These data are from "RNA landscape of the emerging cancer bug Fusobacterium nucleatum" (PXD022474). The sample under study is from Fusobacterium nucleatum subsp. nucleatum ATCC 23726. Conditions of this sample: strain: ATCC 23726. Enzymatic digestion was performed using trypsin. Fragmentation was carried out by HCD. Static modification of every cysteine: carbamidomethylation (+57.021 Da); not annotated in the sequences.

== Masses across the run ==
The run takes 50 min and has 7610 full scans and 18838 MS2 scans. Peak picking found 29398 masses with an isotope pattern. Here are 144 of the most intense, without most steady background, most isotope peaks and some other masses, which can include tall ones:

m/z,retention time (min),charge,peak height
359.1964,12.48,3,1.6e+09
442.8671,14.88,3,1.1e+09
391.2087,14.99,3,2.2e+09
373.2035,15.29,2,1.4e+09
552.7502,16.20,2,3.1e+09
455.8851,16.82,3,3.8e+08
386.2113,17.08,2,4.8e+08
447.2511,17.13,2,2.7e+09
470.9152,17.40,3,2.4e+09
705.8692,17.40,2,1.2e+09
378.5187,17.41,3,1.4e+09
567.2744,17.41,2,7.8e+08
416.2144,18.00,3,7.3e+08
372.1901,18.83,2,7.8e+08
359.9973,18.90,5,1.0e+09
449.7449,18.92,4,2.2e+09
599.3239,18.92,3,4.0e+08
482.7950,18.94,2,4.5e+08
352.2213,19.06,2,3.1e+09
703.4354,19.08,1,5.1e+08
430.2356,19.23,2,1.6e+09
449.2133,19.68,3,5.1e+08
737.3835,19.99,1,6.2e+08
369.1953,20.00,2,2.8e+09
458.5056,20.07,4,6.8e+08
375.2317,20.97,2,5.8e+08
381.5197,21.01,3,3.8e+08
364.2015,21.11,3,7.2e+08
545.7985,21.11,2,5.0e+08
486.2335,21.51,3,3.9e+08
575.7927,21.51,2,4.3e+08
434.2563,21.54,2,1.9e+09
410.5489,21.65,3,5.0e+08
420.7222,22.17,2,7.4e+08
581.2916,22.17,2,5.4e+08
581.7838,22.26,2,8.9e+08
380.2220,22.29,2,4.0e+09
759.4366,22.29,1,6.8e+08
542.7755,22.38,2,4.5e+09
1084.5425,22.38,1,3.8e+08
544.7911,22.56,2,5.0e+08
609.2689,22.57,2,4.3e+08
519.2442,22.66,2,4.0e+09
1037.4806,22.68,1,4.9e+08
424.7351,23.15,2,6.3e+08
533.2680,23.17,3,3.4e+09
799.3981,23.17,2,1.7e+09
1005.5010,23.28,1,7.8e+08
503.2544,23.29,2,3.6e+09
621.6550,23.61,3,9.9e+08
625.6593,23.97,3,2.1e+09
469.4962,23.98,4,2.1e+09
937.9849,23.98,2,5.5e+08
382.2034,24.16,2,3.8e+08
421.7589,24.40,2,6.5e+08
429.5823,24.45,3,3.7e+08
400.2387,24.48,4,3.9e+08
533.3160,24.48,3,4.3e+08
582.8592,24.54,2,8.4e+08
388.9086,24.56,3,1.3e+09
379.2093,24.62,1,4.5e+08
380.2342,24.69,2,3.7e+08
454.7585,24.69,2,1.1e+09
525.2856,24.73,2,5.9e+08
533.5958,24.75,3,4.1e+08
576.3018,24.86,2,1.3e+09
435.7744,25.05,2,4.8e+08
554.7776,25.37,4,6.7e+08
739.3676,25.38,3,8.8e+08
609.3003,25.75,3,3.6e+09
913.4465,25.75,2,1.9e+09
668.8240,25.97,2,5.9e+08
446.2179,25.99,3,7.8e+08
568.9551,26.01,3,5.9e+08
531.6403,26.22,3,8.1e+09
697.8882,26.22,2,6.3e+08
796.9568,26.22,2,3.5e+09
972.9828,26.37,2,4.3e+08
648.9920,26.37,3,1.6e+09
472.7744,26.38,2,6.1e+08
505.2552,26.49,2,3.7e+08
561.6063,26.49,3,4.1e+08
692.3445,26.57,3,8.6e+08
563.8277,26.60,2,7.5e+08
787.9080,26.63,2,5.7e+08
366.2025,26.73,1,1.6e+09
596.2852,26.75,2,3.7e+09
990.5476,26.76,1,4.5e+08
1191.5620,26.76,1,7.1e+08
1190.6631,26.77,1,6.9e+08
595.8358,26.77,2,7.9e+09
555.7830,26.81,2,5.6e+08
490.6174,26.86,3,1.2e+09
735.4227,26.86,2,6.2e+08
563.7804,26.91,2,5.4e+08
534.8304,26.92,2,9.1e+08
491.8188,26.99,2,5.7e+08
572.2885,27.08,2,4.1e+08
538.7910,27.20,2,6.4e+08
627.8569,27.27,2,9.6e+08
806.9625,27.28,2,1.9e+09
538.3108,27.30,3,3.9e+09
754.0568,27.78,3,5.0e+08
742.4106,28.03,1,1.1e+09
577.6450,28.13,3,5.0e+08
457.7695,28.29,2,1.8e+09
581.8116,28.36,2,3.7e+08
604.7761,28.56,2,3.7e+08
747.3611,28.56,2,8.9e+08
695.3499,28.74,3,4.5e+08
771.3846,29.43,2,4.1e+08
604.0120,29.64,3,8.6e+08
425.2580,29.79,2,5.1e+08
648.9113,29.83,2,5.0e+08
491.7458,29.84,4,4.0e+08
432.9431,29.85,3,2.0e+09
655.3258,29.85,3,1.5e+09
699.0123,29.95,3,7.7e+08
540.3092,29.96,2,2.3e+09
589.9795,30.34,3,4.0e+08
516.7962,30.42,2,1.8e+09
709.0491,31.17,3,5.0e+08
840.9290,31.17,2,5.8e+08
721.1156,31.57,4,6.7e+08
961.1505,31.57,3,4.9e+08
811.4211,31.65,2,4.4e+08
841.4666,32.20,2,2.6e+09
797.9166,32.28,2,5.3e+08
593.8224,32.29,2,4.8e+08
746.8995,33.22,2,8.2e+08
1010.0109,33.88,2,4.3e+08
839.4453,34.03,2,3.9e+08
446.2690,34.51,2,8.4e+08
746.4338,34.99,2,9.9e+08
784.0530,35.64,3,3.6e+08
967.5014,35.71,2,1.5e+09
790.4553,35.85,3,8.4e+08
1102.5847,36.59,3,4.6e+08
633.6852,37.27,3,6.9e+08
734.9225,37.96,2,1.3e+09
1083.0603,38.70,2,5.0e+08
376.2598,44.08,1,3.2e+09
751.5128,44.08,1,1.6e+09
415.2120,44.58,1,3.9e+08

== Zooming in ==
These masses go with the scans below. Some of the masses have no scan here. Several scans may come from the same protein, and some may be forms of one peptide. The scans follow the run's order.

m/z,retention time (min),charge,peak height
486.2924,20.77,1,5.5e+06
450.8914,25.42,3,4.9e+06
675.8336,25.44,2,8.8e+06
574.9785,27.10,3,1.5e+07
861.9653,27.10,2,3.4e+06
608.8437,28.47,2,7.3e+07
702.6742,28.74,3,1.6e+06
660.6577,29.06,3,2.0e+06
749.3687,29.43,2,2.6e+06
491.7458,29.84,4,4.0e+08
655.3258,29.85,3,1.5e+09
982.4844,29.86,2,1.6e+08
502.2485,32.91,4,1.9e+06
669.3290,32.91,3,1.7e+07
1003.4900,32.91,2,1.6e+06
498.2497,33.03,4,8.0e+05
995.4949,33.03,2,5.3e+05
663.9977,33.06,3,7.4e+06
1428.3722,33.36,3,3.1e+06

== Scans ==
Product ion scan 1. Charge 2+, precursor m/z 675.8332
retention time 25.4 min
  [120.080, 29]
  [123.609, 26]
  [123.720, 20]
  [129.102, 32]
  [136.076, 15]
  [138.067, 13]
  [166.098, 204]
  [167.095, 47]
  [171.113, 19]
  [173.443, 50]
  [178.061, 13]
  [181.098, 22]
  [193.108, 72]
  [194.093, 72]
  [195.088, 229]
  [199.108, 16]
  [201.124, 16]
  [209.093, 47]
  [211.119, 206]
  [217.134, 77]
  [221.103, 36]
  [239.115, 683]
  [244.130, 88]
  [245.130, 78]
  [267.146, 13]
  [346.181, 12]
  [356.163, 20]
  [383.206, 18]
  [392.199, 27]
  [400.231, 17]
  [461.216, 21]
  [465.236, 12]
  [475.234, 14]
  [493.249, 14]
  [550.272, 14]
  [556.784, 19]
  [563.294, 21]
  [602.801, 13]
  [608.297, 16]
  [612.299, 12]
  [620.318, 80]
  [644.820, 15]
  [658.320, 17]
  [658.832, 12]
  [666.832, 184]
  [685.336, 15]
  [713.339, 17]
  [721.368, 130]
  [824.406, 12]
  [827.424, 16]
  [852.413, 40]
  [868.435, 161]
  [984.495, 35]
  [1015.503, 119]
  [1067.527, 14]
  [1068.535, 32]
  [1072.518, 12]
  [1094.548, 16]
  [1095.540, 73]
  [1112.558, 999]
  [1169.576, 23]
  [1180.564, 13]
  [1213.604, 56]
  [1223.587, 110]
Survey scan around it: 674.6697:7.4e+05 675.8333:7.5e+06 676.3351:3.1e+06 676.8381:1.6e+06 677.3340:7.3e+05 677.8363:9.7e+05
Assigned peaks: y9+ at 1112.558 | b2+ at 239.115 | a2+ at 211.119 | precursor-H2O++ at 666.832 | y7+ at 868.435 | y6+ at 721.368 | y8+ at 1015.503 | y2+ at 244.130 | y5+ at 620.318 | internal-PF at 245.130 | internal-PF-CO at 217.134 | y9-NH3+ at 1095.540 | y10+ at 1213.604 | b2-H2O+ at 221.103 | immonium F at 120.080 | internal-PFF at 392.199 | internal-TP-H2O at 181.098 | y4+ at 563.294 | y9++ at 556.784 | internal-TP-CO at 171.113 | y3-NH3+ at 383.206 | b6-H2O+ at 713.339 | y3+ at 400.231 | y9-H2O+ at 1094.548 | internal-TP at 199.108 | immonium Y at 136.076 | internal-PFFTG at 550.272 | internal-TPFF at 493.249 | b10++ at 602.801 | b5-H2O+ at 612.299
Leading candidate: HTPFFTGYRPQ (firm)
From: Elongation factor Tu (tuf, Q8R603)

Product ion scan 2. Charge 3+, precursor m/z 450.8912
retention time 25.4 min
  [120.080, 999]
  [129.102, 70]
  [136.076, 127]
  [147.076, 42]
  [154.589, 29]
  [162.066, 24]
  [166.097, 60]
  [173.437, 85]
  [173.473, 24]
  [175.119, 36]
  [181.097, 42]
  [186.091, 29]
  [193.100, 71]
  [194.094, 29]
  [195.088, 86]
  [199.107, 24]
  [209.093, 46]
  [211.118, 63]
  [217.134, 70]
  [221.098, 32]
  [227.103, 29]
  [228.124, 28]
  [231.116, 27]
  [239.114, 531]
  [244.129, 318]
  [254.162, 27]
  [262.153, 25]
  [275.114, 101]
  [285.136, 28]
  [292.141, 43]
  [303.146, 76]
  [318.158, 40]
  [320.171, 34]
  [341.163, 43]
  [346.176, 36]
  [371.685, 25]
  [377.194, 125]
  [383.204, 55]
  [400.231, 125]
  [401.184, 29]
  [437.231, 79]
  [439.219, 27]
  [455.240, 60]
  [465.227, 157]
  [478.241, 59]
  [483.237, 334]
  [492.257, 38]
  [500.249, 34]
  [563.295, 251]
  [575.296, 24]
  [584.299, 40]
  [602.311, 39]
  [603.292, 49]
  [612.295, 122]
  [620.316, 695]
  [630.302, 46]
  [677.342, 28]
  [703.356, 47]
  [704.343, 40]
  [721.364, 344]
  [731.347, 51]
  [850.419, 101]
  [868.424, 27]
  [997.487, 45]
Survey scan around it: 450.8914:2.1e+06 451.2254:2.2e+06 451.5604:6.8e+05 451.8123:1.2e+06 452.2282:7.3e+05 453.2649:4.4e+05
The same neutral mass as scan 1, at another charge and at about the same time. Recurring here: scan 1's b2+, y2+, y3+, y4+, y5+, y6+ and y7+.
Assigned peaks: immonium F at 120.080 | y5+ at 620.316 | b2+ at 239.114 | y6+ at 721.364 | b4+ at 483.237 | y2+ at 244.129 | y4+ at 563.295 | b4-H2O+ at 465.227 | immonium Y at 136.076 | y3+ at 400.231 | internal-GYR at 377.194 | b5-H2O+ at 612.295 | y7-H2O+ at 850.419 | a2+ at 211.118 | a4+ at 455.240 | internal-TGYR at 478.241 | y3-NH3+ at 383.204 | b6+ at 731.347 | y5-NH3+ at 603.292 | y6-H2O+ at 703.356 | b5+ at 630.302 | y8-H2O+ at 997.487 | y1+ at 147.076 | internal-TP-H2O at 181.097 | b3-H2O+ at 318.158 | y6-NH3+ at 704.343 | a5+ at 602.311 | internal-TPF at 346.176 | internal-YR at 320.171 | y2-NH3+ at 227.103 | internal-RP at 254.162 | y7+ at 868.424 | internal-TP at 199.107
Leading candidate: HTPFFTGYRPQ (firm)
From: Elongation factor Tu (tuf, Q8R603)

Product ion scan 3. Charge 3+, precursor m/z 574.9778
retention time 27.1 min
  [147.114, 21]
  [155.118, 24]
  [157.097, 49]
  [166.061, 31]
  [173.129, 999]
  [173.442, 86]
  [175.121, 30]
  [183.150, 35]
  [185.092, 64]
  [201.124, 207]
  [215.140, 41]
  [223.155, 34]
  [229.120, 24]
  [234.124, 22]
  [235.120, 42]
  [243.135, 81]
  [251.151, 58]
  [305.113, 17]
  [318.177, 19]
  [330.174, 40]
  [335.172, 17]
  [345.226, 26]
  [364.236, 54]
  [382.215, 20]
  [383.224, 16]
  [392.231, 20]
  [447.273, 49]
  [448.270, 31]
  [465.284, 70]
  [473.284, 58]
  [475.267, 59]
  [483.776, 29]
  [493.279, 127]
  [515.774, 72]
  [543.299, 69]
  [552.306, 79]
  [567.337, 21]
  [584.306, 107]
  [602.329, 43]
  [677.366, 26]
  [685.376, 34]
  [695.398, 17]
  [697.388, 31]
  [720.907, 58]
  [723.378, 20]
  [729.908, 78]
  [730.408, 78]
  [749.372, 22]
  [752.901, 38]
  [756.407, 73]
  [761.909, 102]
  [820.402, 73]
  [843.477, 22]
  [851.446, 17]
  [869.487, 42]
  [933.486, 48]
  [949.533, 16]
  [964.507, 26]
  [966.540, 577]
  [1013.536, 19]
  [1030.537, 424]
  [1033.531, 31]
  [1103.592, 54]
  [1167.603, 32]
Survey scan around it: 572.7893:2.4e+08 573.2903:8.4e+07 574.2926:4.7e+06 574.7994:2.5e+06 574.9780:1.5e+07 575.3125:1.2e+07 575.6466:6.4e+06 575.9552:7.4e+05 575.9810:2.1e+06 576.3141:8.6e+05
Assigned peaks: a2+ at 173.129 | y9-CH4SO+ at 966.540 | y9+ at 1030.537 | b2+ at 201.124 | internal-ELIH at 493.279 | y10++ at 584.306 | y13++ at 761.909 | internal-EL at 243.135 | b10-H2O++ at 552.306 | y13-CH4SO++ M+1 at 730.408 | y13-CH4SO++ at 729.908 | y7-CH4SO+ at 756.407 | y7+ at 820.402 | y9++ at 515.774 | internal-IH at 251.151 | y4+ at 473.284 | b10-H2O+ at 1103.592 | internal-LIH at 364.236 | y8+ at 933.486 | y5+ at 602.329 | y8-CH4SO+ at 869.487 | internal-HP at 235.120 | internal-EL-CO at 215.140 | y13-H2O++ at 752.901 | internal-IH-CO at 223.155 | y10+ at 1167.603 | y12++ at 697.388 | y1+ at 175.121 | y9-CH4SO++ at 483.776 | y3+ at 345.226 | internal-VE at 229.120 | y6+ at 749.372
Leading candidate: TVELIHPIAM[Oxidation]EQGLR (firm)
From: Elongation factor Tu (tuf, Q8R603)

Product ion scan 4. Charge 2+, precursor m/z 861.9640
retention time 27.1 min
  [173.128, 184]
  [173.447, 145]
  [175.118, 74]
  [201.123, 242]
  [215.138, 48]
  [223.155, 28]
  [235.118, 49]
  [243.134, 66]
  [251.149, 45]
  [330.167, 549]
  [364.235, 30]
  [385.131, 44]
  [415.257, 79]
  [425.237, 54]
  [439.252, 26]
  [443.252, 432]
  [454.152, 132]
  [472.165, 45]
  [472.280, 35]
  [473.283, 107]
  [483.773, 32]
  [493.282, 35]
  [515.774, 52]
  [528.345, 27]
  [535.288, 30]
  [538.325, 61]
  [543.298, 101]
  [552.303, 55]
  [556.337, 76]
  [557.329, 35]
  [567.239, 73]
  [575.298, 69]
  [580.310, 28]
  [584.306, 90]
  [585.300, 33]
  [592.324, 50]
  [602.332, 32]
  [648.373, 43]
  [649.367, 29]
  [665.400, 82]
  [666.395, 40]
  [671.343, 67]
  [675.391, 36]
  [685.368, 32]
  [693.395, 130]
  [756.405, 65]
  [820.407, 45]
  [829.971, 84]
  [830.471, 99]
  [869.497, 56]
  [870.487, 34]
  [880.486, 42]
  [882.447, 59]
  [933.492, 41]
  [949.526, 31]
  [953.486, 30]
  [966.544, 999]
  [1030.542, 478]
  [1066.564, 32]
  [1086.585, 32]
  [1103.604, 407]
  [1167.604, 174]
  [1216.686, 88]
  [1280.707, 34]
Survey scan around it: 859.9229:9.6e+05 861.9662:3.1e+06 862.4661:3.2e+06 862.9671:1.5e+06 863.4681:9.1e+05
The same neutral mass as scan 3, in a different charge state and at about the same time. Recurring here: that scan's y4+, y5+, y7+, y8+, y9+, y9++, y10+ and y10++.
Assigned peaks: y9-CH4SO+ at 966.544 | b3+ at 330.167 | y9+ at 1030.542 | b4+ at 443.252 | b10-H2O+ at 1103.604 | b2+ at 201.123 | a2+ at 173.128 | y10+ at 1167.604 | b6+ at 693.395 | y4+ at 473.283 | precursor-CH4SO++ M+1 at 830.471 | y10++ at 584.306 | y11-CH4SO+ at 1216.686 | precursor-CH4SO++ at 829.971 | a6+ at 665.400 | a4+ at 415.257 | b5+ at 556.337 | y1+ at 175.118 | y10-H2O++ at 575.298 | internal-EL at 243.134 | y7-CH4SO+ at 756.405 | b5-H2O+ at 538.325 | b10-H2O++ at 552.303 | b4-H2O+ at 425.237 | y9++ at 515.774 | internal-HP at 235.118 | y7+ at 820.407 | y8+ at 933.492 | b6-H2O+ at 675.391 | internal-ELIH at 493.282 | y11+ at 1280.707 | y5-NH3+ at 585.300 | y6-CH4SO+ at 685.368 | y9-CH4SO++ at 483.773 | y5+ at 602.332 | internal-LIH at 364.235 | a5+ at 528.345
Leading candidate: TVELIHPIAM[Oxidation]EQGLR (firm)
From: Elongation factor Tu (tuf, Q8R603)

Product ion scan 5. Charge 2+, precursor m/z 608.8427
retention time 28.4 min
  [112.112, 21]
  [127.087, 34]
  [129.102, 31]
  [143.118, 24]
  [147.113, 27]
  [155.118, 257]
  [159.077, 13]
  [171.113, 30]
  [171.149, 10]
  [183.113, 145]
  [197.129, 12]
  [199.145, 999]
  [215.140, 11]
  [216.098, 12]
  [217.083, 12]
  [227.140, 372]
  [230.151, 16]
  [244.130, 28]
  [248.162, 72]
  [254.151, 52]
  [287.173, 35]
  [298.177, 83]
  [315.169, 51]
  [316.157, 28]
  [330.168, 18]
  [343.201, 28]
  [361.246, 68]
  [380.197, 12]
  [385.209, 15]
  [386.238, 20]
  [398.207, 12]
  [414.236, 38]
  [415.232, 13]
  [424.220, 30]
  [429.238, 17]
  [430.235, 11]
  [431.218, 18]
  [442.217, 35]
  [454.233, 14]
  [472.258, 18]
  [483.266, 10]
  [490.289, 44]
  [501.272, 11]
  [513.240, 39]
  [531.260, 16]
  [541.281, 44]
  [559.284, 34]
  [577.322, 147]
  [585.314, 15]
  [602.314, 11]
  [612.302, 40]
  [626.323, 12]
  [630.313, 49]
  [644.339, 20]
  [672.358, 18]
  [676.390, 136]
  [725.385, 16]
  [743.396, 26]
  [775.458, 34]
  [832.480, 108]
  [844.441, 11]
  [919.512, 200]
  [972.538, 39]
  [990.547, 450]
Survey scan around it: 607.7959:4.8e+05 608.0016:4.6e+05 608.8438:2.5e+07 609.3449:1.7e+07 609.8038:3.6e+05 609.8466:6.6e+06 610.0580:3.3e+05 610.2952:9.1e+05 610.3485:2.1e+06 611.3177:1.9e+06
Assigned peaks: a2+ at 199.145 | y10+ at 990.547 | b2+ at 227.140 | y9+ at 919.512 | y5+ at 577.322 | y6+ at 676.390 | y8+ at 832.480 | b3+ at 298.177 | y2+ at 248.162 | y3+ at 361.246 | internal-VASG at 315.169 | y4+ at 490.289 | y10-H2O+ at 972.538 | y7+ at 775.458 | y1-H2O+ at 129.102 | internal-VA at 171.113 | b5-H2O+ at 424.220 | internal-SGV at 244.130 | internal-SGVV at 343.201 | y1+ at 147.113 | internal-VA-CO at 143.118 | internal-SEIT at 431.218 | internal-SEI at 330.168 | internal-VSEI at 429.238 | y2-H2O+ at 230.151 | b4+ at 385.209 | internal-AS at 159.077 | internal-SE at 217.083 | internal-ASG at 216.098 | internal-IT-H2O at 197.129 | internal-IT at 215.140
Leading candidate: [Delta:H(2)C(2)]-TVASGVVSEITK (fair)
From: Elongation factor Tu (tuf, Q8R603), if the peptide is right

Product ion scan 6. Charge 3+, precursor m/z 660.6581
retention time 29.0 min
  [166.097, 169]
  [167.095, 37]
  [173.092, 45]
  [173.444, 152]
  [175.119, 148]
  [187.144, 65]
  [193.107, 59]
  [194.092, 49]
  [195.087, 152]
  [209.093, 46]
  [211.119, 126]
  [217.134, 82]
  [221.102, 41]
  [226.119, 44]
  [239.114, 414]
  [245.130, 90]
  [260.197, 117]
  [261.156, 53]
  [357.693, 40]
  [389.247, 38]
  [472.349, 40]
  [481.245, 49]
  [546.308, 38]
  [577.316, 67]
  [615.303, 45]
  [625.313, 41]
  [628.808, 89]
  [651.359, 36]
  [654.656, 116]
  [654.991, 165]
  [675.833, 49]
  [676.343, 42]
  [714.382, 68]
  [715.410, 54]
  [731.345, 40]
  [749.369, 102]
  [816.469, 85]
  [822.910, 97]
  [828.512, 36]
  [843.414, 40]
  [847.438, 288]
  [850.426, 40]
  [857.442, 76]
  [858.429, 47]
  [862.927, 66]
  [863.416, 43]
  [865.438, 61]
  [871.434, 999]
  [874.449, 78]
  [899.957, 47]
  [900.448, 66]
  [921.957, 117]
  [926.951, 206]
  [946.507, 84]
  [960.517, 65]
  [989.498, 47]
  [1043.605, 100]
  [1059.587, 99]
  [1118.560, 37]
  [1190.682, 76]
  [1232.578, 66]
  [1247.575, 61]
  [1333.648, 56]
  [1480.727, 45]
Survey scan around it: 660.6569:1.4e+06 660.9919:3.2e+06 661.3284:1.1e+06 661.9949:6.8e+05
Assigned peaks: y13++ at 871.434 | b2+ at 239.114 | precursor-NH3+++ at 654.991 | y1+ at 175.119 | a2+ at 211.119 | y14++ at 921.957 | precursor-H2O+++ at 654.656 | y11++ at 749.369 | y12++ at 822.910 | internal-PF at 245.130 | internal-PF-CO at 217.134 | y13-NH3++ at 862.927 | y9-NH3+ at 1232.578 | y10-NH3+ at 1333.648 | y10++ at 675.833 | y4-NH3+ at 615.303 | y11-NH3+ at 1480.727 | b2-H2O+ at 221.102 | y9++ at 625.313 | b6+ at 731.345
Leading candidate: HTPFFTGYRP[Oxidation]QFYFR (tentative)
From: Elongation factor Tu (tuf, Q8R603), if the peptide is right

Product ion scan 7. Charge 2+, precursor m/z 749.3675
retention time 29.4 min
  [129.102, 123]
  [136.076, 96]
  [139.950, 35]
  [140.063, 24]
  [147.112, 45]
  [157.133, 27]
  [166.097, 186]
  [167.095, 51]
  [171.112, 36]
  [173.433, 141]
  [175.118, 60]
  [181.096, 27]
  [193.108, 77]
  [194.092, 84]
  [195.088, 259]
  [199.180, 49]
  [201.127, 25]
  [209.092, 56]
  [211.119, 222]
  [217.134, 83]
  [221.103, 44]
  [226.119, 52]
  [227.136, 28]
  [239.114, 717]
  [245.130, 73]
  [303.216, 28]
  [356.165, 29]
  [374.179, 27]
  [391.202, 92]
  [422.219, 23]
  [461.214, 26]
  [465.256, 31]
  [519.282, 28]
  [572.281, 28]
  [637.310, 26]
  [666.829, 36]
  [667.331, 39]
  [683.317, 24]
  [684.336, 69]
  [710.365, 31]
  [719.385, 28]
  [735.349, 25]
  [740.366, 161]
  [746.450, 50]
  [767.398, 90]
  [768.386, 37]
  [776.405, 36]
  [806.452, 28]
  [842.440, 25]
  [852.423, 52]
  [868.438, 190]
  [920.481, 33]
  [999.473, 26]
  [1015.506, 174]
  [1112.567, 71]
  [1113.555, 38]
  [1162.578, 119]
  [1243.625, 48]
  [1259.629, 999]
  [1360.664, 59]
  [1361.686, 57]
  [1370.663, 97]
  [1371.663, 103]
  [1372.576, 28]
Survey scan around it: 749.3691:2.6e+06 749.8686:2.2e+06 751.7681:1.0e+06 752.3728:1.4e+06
Against scan 1, the neutral mass is about 147.07 Da heavier. The peaks in common include that scan's b2+. Moved by the same mass: that scan's y2+ to 391.202 (y3+ here), y4+ to 710.365 (y5+ here), y5+ to 767.398 (y6+ here), y6+ to 868.438 (y7+ here), y7+ to 1015.506 (y8+ here).
Assigned peaks: y10+ at 1259.629 | b2+ at 239.114 | a2+ at 211.119 | y7+ at 868.438 | y8+ at 1015.506 | precursor-H2O++ at 740.366 | y9+ at 1162.578 | immonium Y at 136.076 | y3+ at 391.202 | y6+ at 767.398 | internal-PF-CO at 217.134 | internal-PF at 245.130 | y11+ at 1360.664 | internal-PQ at 226.119 | b2-H2O+ at 221.103 | b11++ M+1 at 667.331 | b11++ at 666.829 | y5+ at 710.365 | y3-NH3+ at 374.179
Leading candidate: HTPFFTGYRPQF (firm)
From: Elongation factor Tu (tuf, Q8R603)

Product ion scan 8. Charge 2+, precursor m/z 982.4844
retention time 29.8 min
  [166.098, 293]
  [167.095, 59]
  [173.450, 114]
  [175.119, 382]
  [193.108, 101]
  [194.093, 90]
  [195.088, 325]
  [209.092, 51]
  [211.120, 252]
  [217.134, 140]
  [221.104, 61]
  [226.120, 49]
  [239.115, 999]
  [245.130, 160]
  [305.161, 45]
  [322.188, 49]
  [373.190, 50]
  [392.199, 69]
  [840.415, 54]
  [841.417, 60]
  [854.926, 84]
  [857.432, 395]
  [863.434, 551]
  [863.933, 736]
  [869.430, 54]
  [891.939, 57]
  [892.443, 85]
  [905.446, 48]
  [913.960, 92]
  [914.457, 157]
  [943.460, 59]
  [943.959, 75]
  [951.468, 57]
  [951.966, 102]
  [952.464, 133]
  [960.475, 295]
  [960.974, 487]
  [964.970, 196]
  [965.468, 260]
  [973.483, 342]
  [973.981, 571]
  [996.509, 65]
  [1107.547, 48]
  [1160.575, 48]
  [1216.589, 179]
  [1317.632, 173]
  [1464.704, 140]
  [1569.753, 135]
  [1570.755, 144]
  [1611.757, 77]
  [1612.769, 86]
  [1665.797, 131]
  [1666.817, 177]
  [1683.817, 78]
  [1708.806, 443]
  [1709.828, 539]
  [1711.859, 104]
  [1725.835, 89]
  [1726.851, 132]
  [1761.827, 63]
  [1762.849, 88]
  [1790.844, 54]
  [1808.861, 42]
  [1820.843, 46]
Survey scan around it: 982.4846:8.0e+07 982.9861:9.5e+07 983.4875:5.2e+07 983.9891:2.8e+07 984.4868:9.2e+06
Compared with scan 1, this peptide measures about 613.30 Da heavier. Shared peaks include scan 1's b2+. Moved by the same mass, divided by the ion's charge: scan 1's y2+ to 857.432 (y6+ here), y9++ to 863.434 (y13++ here).
Assigned peaks: b2+ at 239.115 | y13++ M+1 at 863.933 | precursor-NH3++ at 973.981 | y13++ at 863.434 | y6+ at 857.432 | y1+ at 175.119 | precursor-H2O++ at 973.483 | a2+ at 211.120 | y9-NH3+ at 1216.589 | y10-NH3+ at 1317.632 | internal-PF at 245.130 | y14++ M+1 at 914.457 | internal-PF-CO at 217.134 | y11-NH3+ at 1464.704 | y14++ at 913.960 | y13-NH3++ at 854.926 | internal-PFF at 392.199 | y7-NH3+ at 996.509 | b2-H2O+ at 221.104 | y6-NH3+ at 840.415 | internal-PQF at 373.190 | y2+ at 322.188 | internal-PQ at 226.120 | b9+ at 1107.547 | y14-NH3++ at 905.446 | y2-NH3+ at 305.161
Leading candidate: HTPFFTGYRPQFYFR (good)
From: Elongation factor Tu (tuf, Q8R603)

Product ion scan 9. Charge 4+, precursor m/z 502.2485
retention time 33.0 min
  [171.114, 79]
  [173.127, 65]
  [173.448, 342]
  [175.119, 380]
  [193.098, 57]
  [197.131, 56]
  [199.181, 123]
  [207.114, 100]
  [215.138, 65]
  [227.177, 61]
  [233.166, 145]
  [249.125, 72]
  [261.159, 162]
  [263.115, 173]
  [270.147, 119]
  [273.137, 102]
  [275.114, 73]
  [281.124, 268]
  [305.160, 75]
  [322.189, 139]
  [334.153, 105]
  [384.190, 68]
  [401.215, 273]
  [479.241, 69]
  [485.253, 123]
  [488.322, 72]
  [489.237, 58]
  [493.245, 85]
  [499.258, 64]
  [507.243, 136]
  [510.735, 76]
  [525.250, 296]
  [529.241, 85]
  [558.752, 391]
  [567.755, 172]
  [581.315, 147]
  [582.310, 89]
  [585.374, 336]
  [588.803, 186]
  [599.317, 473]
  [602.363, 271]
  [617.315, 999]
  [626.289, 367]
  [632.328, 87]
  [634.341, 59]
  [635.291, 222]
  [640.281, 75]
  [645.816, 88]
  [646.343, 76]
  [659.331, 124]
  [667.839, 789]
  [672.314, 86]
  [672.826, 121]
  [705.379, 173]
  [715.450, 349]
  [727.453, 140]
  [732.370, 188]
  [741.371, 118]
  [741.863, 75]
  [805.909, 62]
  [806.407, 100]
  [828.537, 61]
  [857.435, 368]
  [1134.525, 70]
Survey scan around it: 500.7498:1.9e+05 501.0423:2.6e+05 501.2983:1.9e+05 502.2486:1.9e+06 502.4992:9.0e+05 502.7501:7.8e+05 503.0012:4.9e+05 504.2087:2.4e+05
Relative to scan 8, the neutral mass is about 42.01 Da heavier. Shared peaks include scan 8's y1+, y2+ and y6+. Moved by the same mass: that scan's b2+ to 281.124.
Assigned peaks: y9++ at 617.315 | y10++ at 667.839 | y1+ at 175.119 | y6+ at 857.435 | b4+ at 525.250 | b2+ at 281.124 | y11-H2O++ at 732.370 | y8++ at 588.803 | b2-H2O+ at 263.115 | y2+ at 322.189 | b4-H2O+ at 507.243 | y10-NH3++ at 659.331 | y3+ at 485.253 | y11++ at 741.371 | y12-H2O++ M+1 at 806.407 | y4+ at 632.328 | b5+ at 672.314 | internal-TPFF at 493.245 | y2-NH3+ at 305.160 | internal-FT at 249.125 | y12-H2O++ at 805.909
Leading candidate: [Acetyl]-HTPFFTGYRPQFYFR (good)
From: Elongation factor Tu (tuf, Q8R603)

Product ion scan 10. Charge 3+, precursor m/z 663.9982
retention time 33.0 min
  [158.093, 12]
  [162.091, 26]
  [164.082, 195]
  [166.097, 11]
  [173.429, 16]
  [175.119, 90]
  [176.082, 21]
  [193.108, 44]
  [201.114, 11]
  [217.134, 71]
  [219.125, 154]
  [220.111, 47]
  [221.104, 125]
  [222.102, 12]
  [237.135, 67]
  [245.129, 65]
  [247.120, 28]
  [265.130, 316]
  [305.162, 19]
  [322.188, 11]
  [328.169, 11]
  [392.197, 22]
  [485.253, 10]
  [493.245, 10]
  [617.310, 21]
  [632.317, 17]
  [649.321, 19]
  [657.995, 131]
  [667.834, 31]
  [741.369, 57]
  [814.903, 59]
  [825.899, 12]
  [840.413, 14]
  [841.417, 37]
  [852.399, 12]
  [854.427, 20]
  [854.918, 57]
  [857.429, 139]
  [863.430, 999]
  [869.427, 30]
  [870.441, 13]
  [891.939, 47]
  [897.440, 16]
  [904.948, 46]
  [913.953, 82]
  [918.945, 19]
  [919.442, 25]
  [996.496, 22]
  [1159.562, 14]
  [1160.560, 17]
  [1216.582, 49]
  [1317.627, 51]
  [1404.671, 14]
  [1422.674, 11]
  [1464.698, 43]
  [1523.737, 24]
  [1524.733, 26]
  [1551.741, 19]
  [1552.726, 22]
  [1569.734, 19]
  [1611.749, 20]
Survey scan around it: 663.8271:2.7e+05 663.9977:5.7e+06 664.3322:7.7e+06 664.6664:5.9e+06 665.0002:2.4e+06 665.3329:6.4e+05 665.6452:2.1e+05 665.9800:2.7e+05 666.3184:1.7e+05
Compared with scan 8, this peptide measures about 26.02 Da heavier. Recurring here: that scan's y1+, y2+, y6+, y13++ and y14++. Shifted by that mass: scan 8's b2+ to 265.130.
Assigned peaks: y13++ at 863.430 | b2+ at 265.130 | b1+ at 164.082 | y6+ at 857.429 | precursor-H2O+++ at 657.995 | y1+ at 175.119 | y14++ at 913.953 | internal-PF-CO at 217.134 | a2+ at 237.135 | internal-PF at 245.129 | y12++ at 814.903 | y13-NH3++ at 854.918 | y11++ at 741.369 | y10-NH3+ at 1317.627 | y9-NH3+ at 1216.582 | y14-H2O++ at 904.948 | y11-NH3+ at 1464.698 | y10++ at 667.834 | b2-H2O+ at 247.120 | internal-PFF at 392.197 | y7-NH3+ at 996.496 | y9++ at 617.310 | y13-H2O++ at 854.427 | y2-NH3+ at 305.162 | y4+ at 632.317 | y8-NH3+ M+1 at 1160.560 | y8-NH3+ at 1159.562 | y6-NH3+ at 840.413 | b13-H2O++ at 825.899 | y1-NH3+ at 158.093 | y2+ at 322.188 | internal-TPFF at 493.245 | y3+ at 485.253
Leading candidate: [Delta:H(2)C(2)]-HTPFFTGYRPQFYFR (good)
From: Elongation factor Tu (tuf, Q8R603)

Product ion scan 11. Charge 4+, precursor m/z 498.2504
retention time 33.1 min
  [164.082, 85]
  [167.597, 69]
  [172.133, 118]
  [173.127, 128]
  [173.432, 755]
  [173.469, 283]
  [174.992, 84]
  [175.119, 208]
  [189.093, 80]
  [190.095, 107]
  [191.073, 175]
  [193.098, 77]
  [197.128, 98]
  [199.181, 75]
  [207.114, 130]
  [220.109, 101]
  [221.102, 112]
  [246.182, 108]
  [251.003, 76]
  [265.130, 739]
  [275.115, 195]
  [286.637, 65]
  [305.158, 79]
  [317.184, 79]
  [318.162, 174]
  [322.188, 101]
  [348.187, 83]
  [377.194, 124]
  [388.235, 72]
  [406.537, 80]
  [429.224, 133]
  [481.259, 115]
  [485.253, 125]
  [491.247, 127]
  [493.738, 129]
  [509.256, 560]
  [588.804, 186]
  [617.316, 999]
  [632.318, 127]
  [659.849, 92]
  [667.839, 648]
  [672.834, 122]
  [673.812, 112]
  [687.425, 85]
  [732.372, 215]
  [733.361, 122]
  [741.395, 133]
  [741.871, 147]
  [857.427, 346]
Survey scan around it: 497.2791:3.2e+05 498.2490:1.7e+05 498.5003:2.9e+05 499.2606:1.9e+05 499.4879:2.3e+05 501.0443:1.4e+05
The same neutral mass as scan 10, at another charge and at about the same time. The peaks in common include scan 10's b2+, y1+, y2+, y3+, y4+, y6+, y9++ and y10++.
Assigned peaks: y9++ at 617.316 | b2+ at 265.130 | y10++ at 667.839 | b4+ at 509.256 | y6+ at 857.427 | y11-H2O++ at 732.372 | y1+ at 175.119 | y8++ at 588.804 | y6++ at 429.224 | y4+ at 632.318 | b4-H2O+ at 491.247 | y3+ at 485.253 | internal-GYR at 377.194 | a4+ at 481.259 | y2+ at 322.188 | b1+ at 164.082 | y2-NH3+ at 305.158
Leading candidate: [Delta:H(2)C(2)]-HTPFFTGYRPQFYFR (good)
From: Elongation factor Tu (tuf, Q8R603)

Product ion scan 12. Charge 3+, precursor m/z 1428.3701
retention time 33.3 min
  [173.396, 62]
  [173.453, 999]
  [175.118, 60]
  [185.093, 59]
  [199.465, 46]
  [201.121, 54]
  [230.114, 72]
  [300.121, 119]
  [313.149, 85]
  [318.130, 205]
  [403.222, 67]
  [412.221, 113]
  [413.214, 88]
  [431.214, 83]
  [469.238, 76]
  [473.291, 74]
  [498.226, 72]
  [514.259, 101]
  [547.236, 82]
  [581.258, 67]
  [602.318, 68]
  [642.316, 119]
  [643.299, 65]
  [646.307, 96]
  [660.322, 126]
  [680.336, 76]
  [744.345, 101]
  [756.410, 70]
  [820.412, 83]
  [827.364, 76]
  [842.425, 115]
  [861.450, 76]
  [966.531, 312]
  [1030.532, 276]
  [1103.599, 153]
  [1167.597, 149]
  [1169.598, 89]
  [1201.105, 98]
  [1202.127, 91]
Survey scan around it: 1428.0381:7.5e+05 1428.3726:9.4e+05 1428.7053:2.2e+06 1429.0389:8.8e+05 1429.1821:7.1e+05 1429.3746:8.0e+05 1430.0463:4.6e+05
Compared with scan 4, the neutral mass is about 2560.18 Da heavier. Shared peaks include scan 4's y1+, y4+, y5+, y7+, y9+ and y10+.
Assigned peaks: y9+ at 1030.532 | b3+ at 318.130 | y10-CH4SO+ at 1103.599 | y10+ at 1167.597 | b7+ at 660.322 | b3-H2O+ at 300.121 | b7-H2O+ at 642.316 | b9-H2O+ at 842.425 | b5-H2O+ at 514.259 | b4+ at 431.214 | y7+ at 820.412 | y4+ at 473.291 | internal-TGA at 230.114 | y5+ at 602.318 | a4+ at 403.222 | y1+ at 175.118 | b2-H2O+ at 185.093
Leading candidate: TTDITGAVTLPDGVEMVMPGDN[Deamidated]ITMTVELIHPIAM[Oxidation]EQGLR (tentative)
From: Elongation factor Tu (tuf, Q8R603), if the peptide is right

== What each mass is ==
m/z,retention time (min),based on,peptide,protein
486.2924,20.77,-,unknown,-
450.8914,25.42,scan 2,HTPFFTGYRPQ,tuf
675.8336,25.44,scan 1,HTPFFTGYRPQ,tuf
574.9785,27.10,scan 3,TVELIHPIAM[Oxidation]EQGLR,tuf
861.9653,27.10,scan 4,TVELIHPIAM[Oxidation]EQGLR,tuf
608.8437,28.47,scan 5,[Delta:H(2)C(2)]-TVASGVVSEITK (uncertain),"tuf, if the peptide is right"
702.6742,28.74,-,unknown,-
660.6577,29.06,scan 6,HTPFFTGYRP[Oxidation]QFYFR (only a guess),"tuf, if the peptide is right"
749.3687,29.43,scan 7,HTPFFTGYRPQF,tuf
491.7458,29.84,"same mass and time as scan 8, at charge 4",HTPFFTGYRPQFYFR,tuf
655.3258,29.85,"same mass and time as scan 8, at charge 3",HTPFFTGYRPQFYFR,tuf
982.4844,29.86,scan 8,HTPFFTGYRPQFYFR,tuf
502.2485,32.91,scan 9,[Acetyl]-HTPFFTGYRPQFYFR,tuf
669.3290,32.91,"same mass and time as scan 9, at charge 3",[Acetyl]-HTPFFTGYRPQFYFR,tuf
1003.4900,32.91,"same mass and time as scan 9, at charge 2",[Acetyl]-HTPFFTGYRPQFYFR,tuf
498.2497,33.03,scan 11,[Delta:H(2)C(2)]-HTPFFTGYRPQFYFR,tuf
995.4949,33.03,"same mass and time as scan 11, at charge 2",[Delta:H(2)C(2)]-HTPFFTGYRPQFYFR,tuf
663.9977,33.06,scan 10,[Delta:H(2)C(2)]-HTPFFTGYRPQFYFR,tuf
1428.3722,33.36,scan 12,TTDITGAVTLPDGVEMVMPGDN[Deamidated]ITMTVELIHPIAM[Oxidation]EQGLR (uncertain),"tuf, if the peptide is right"

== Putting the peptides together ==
- Scans 1, 2, 3, 4, 7, 8, 9, 10 and 11: 4 peptides of Elongation factor Tu (tuf, Q8R603). These scans cover residues 320-334 and 360-374 of its 394 residues. Scans 5, 6 and 12 may belong here too.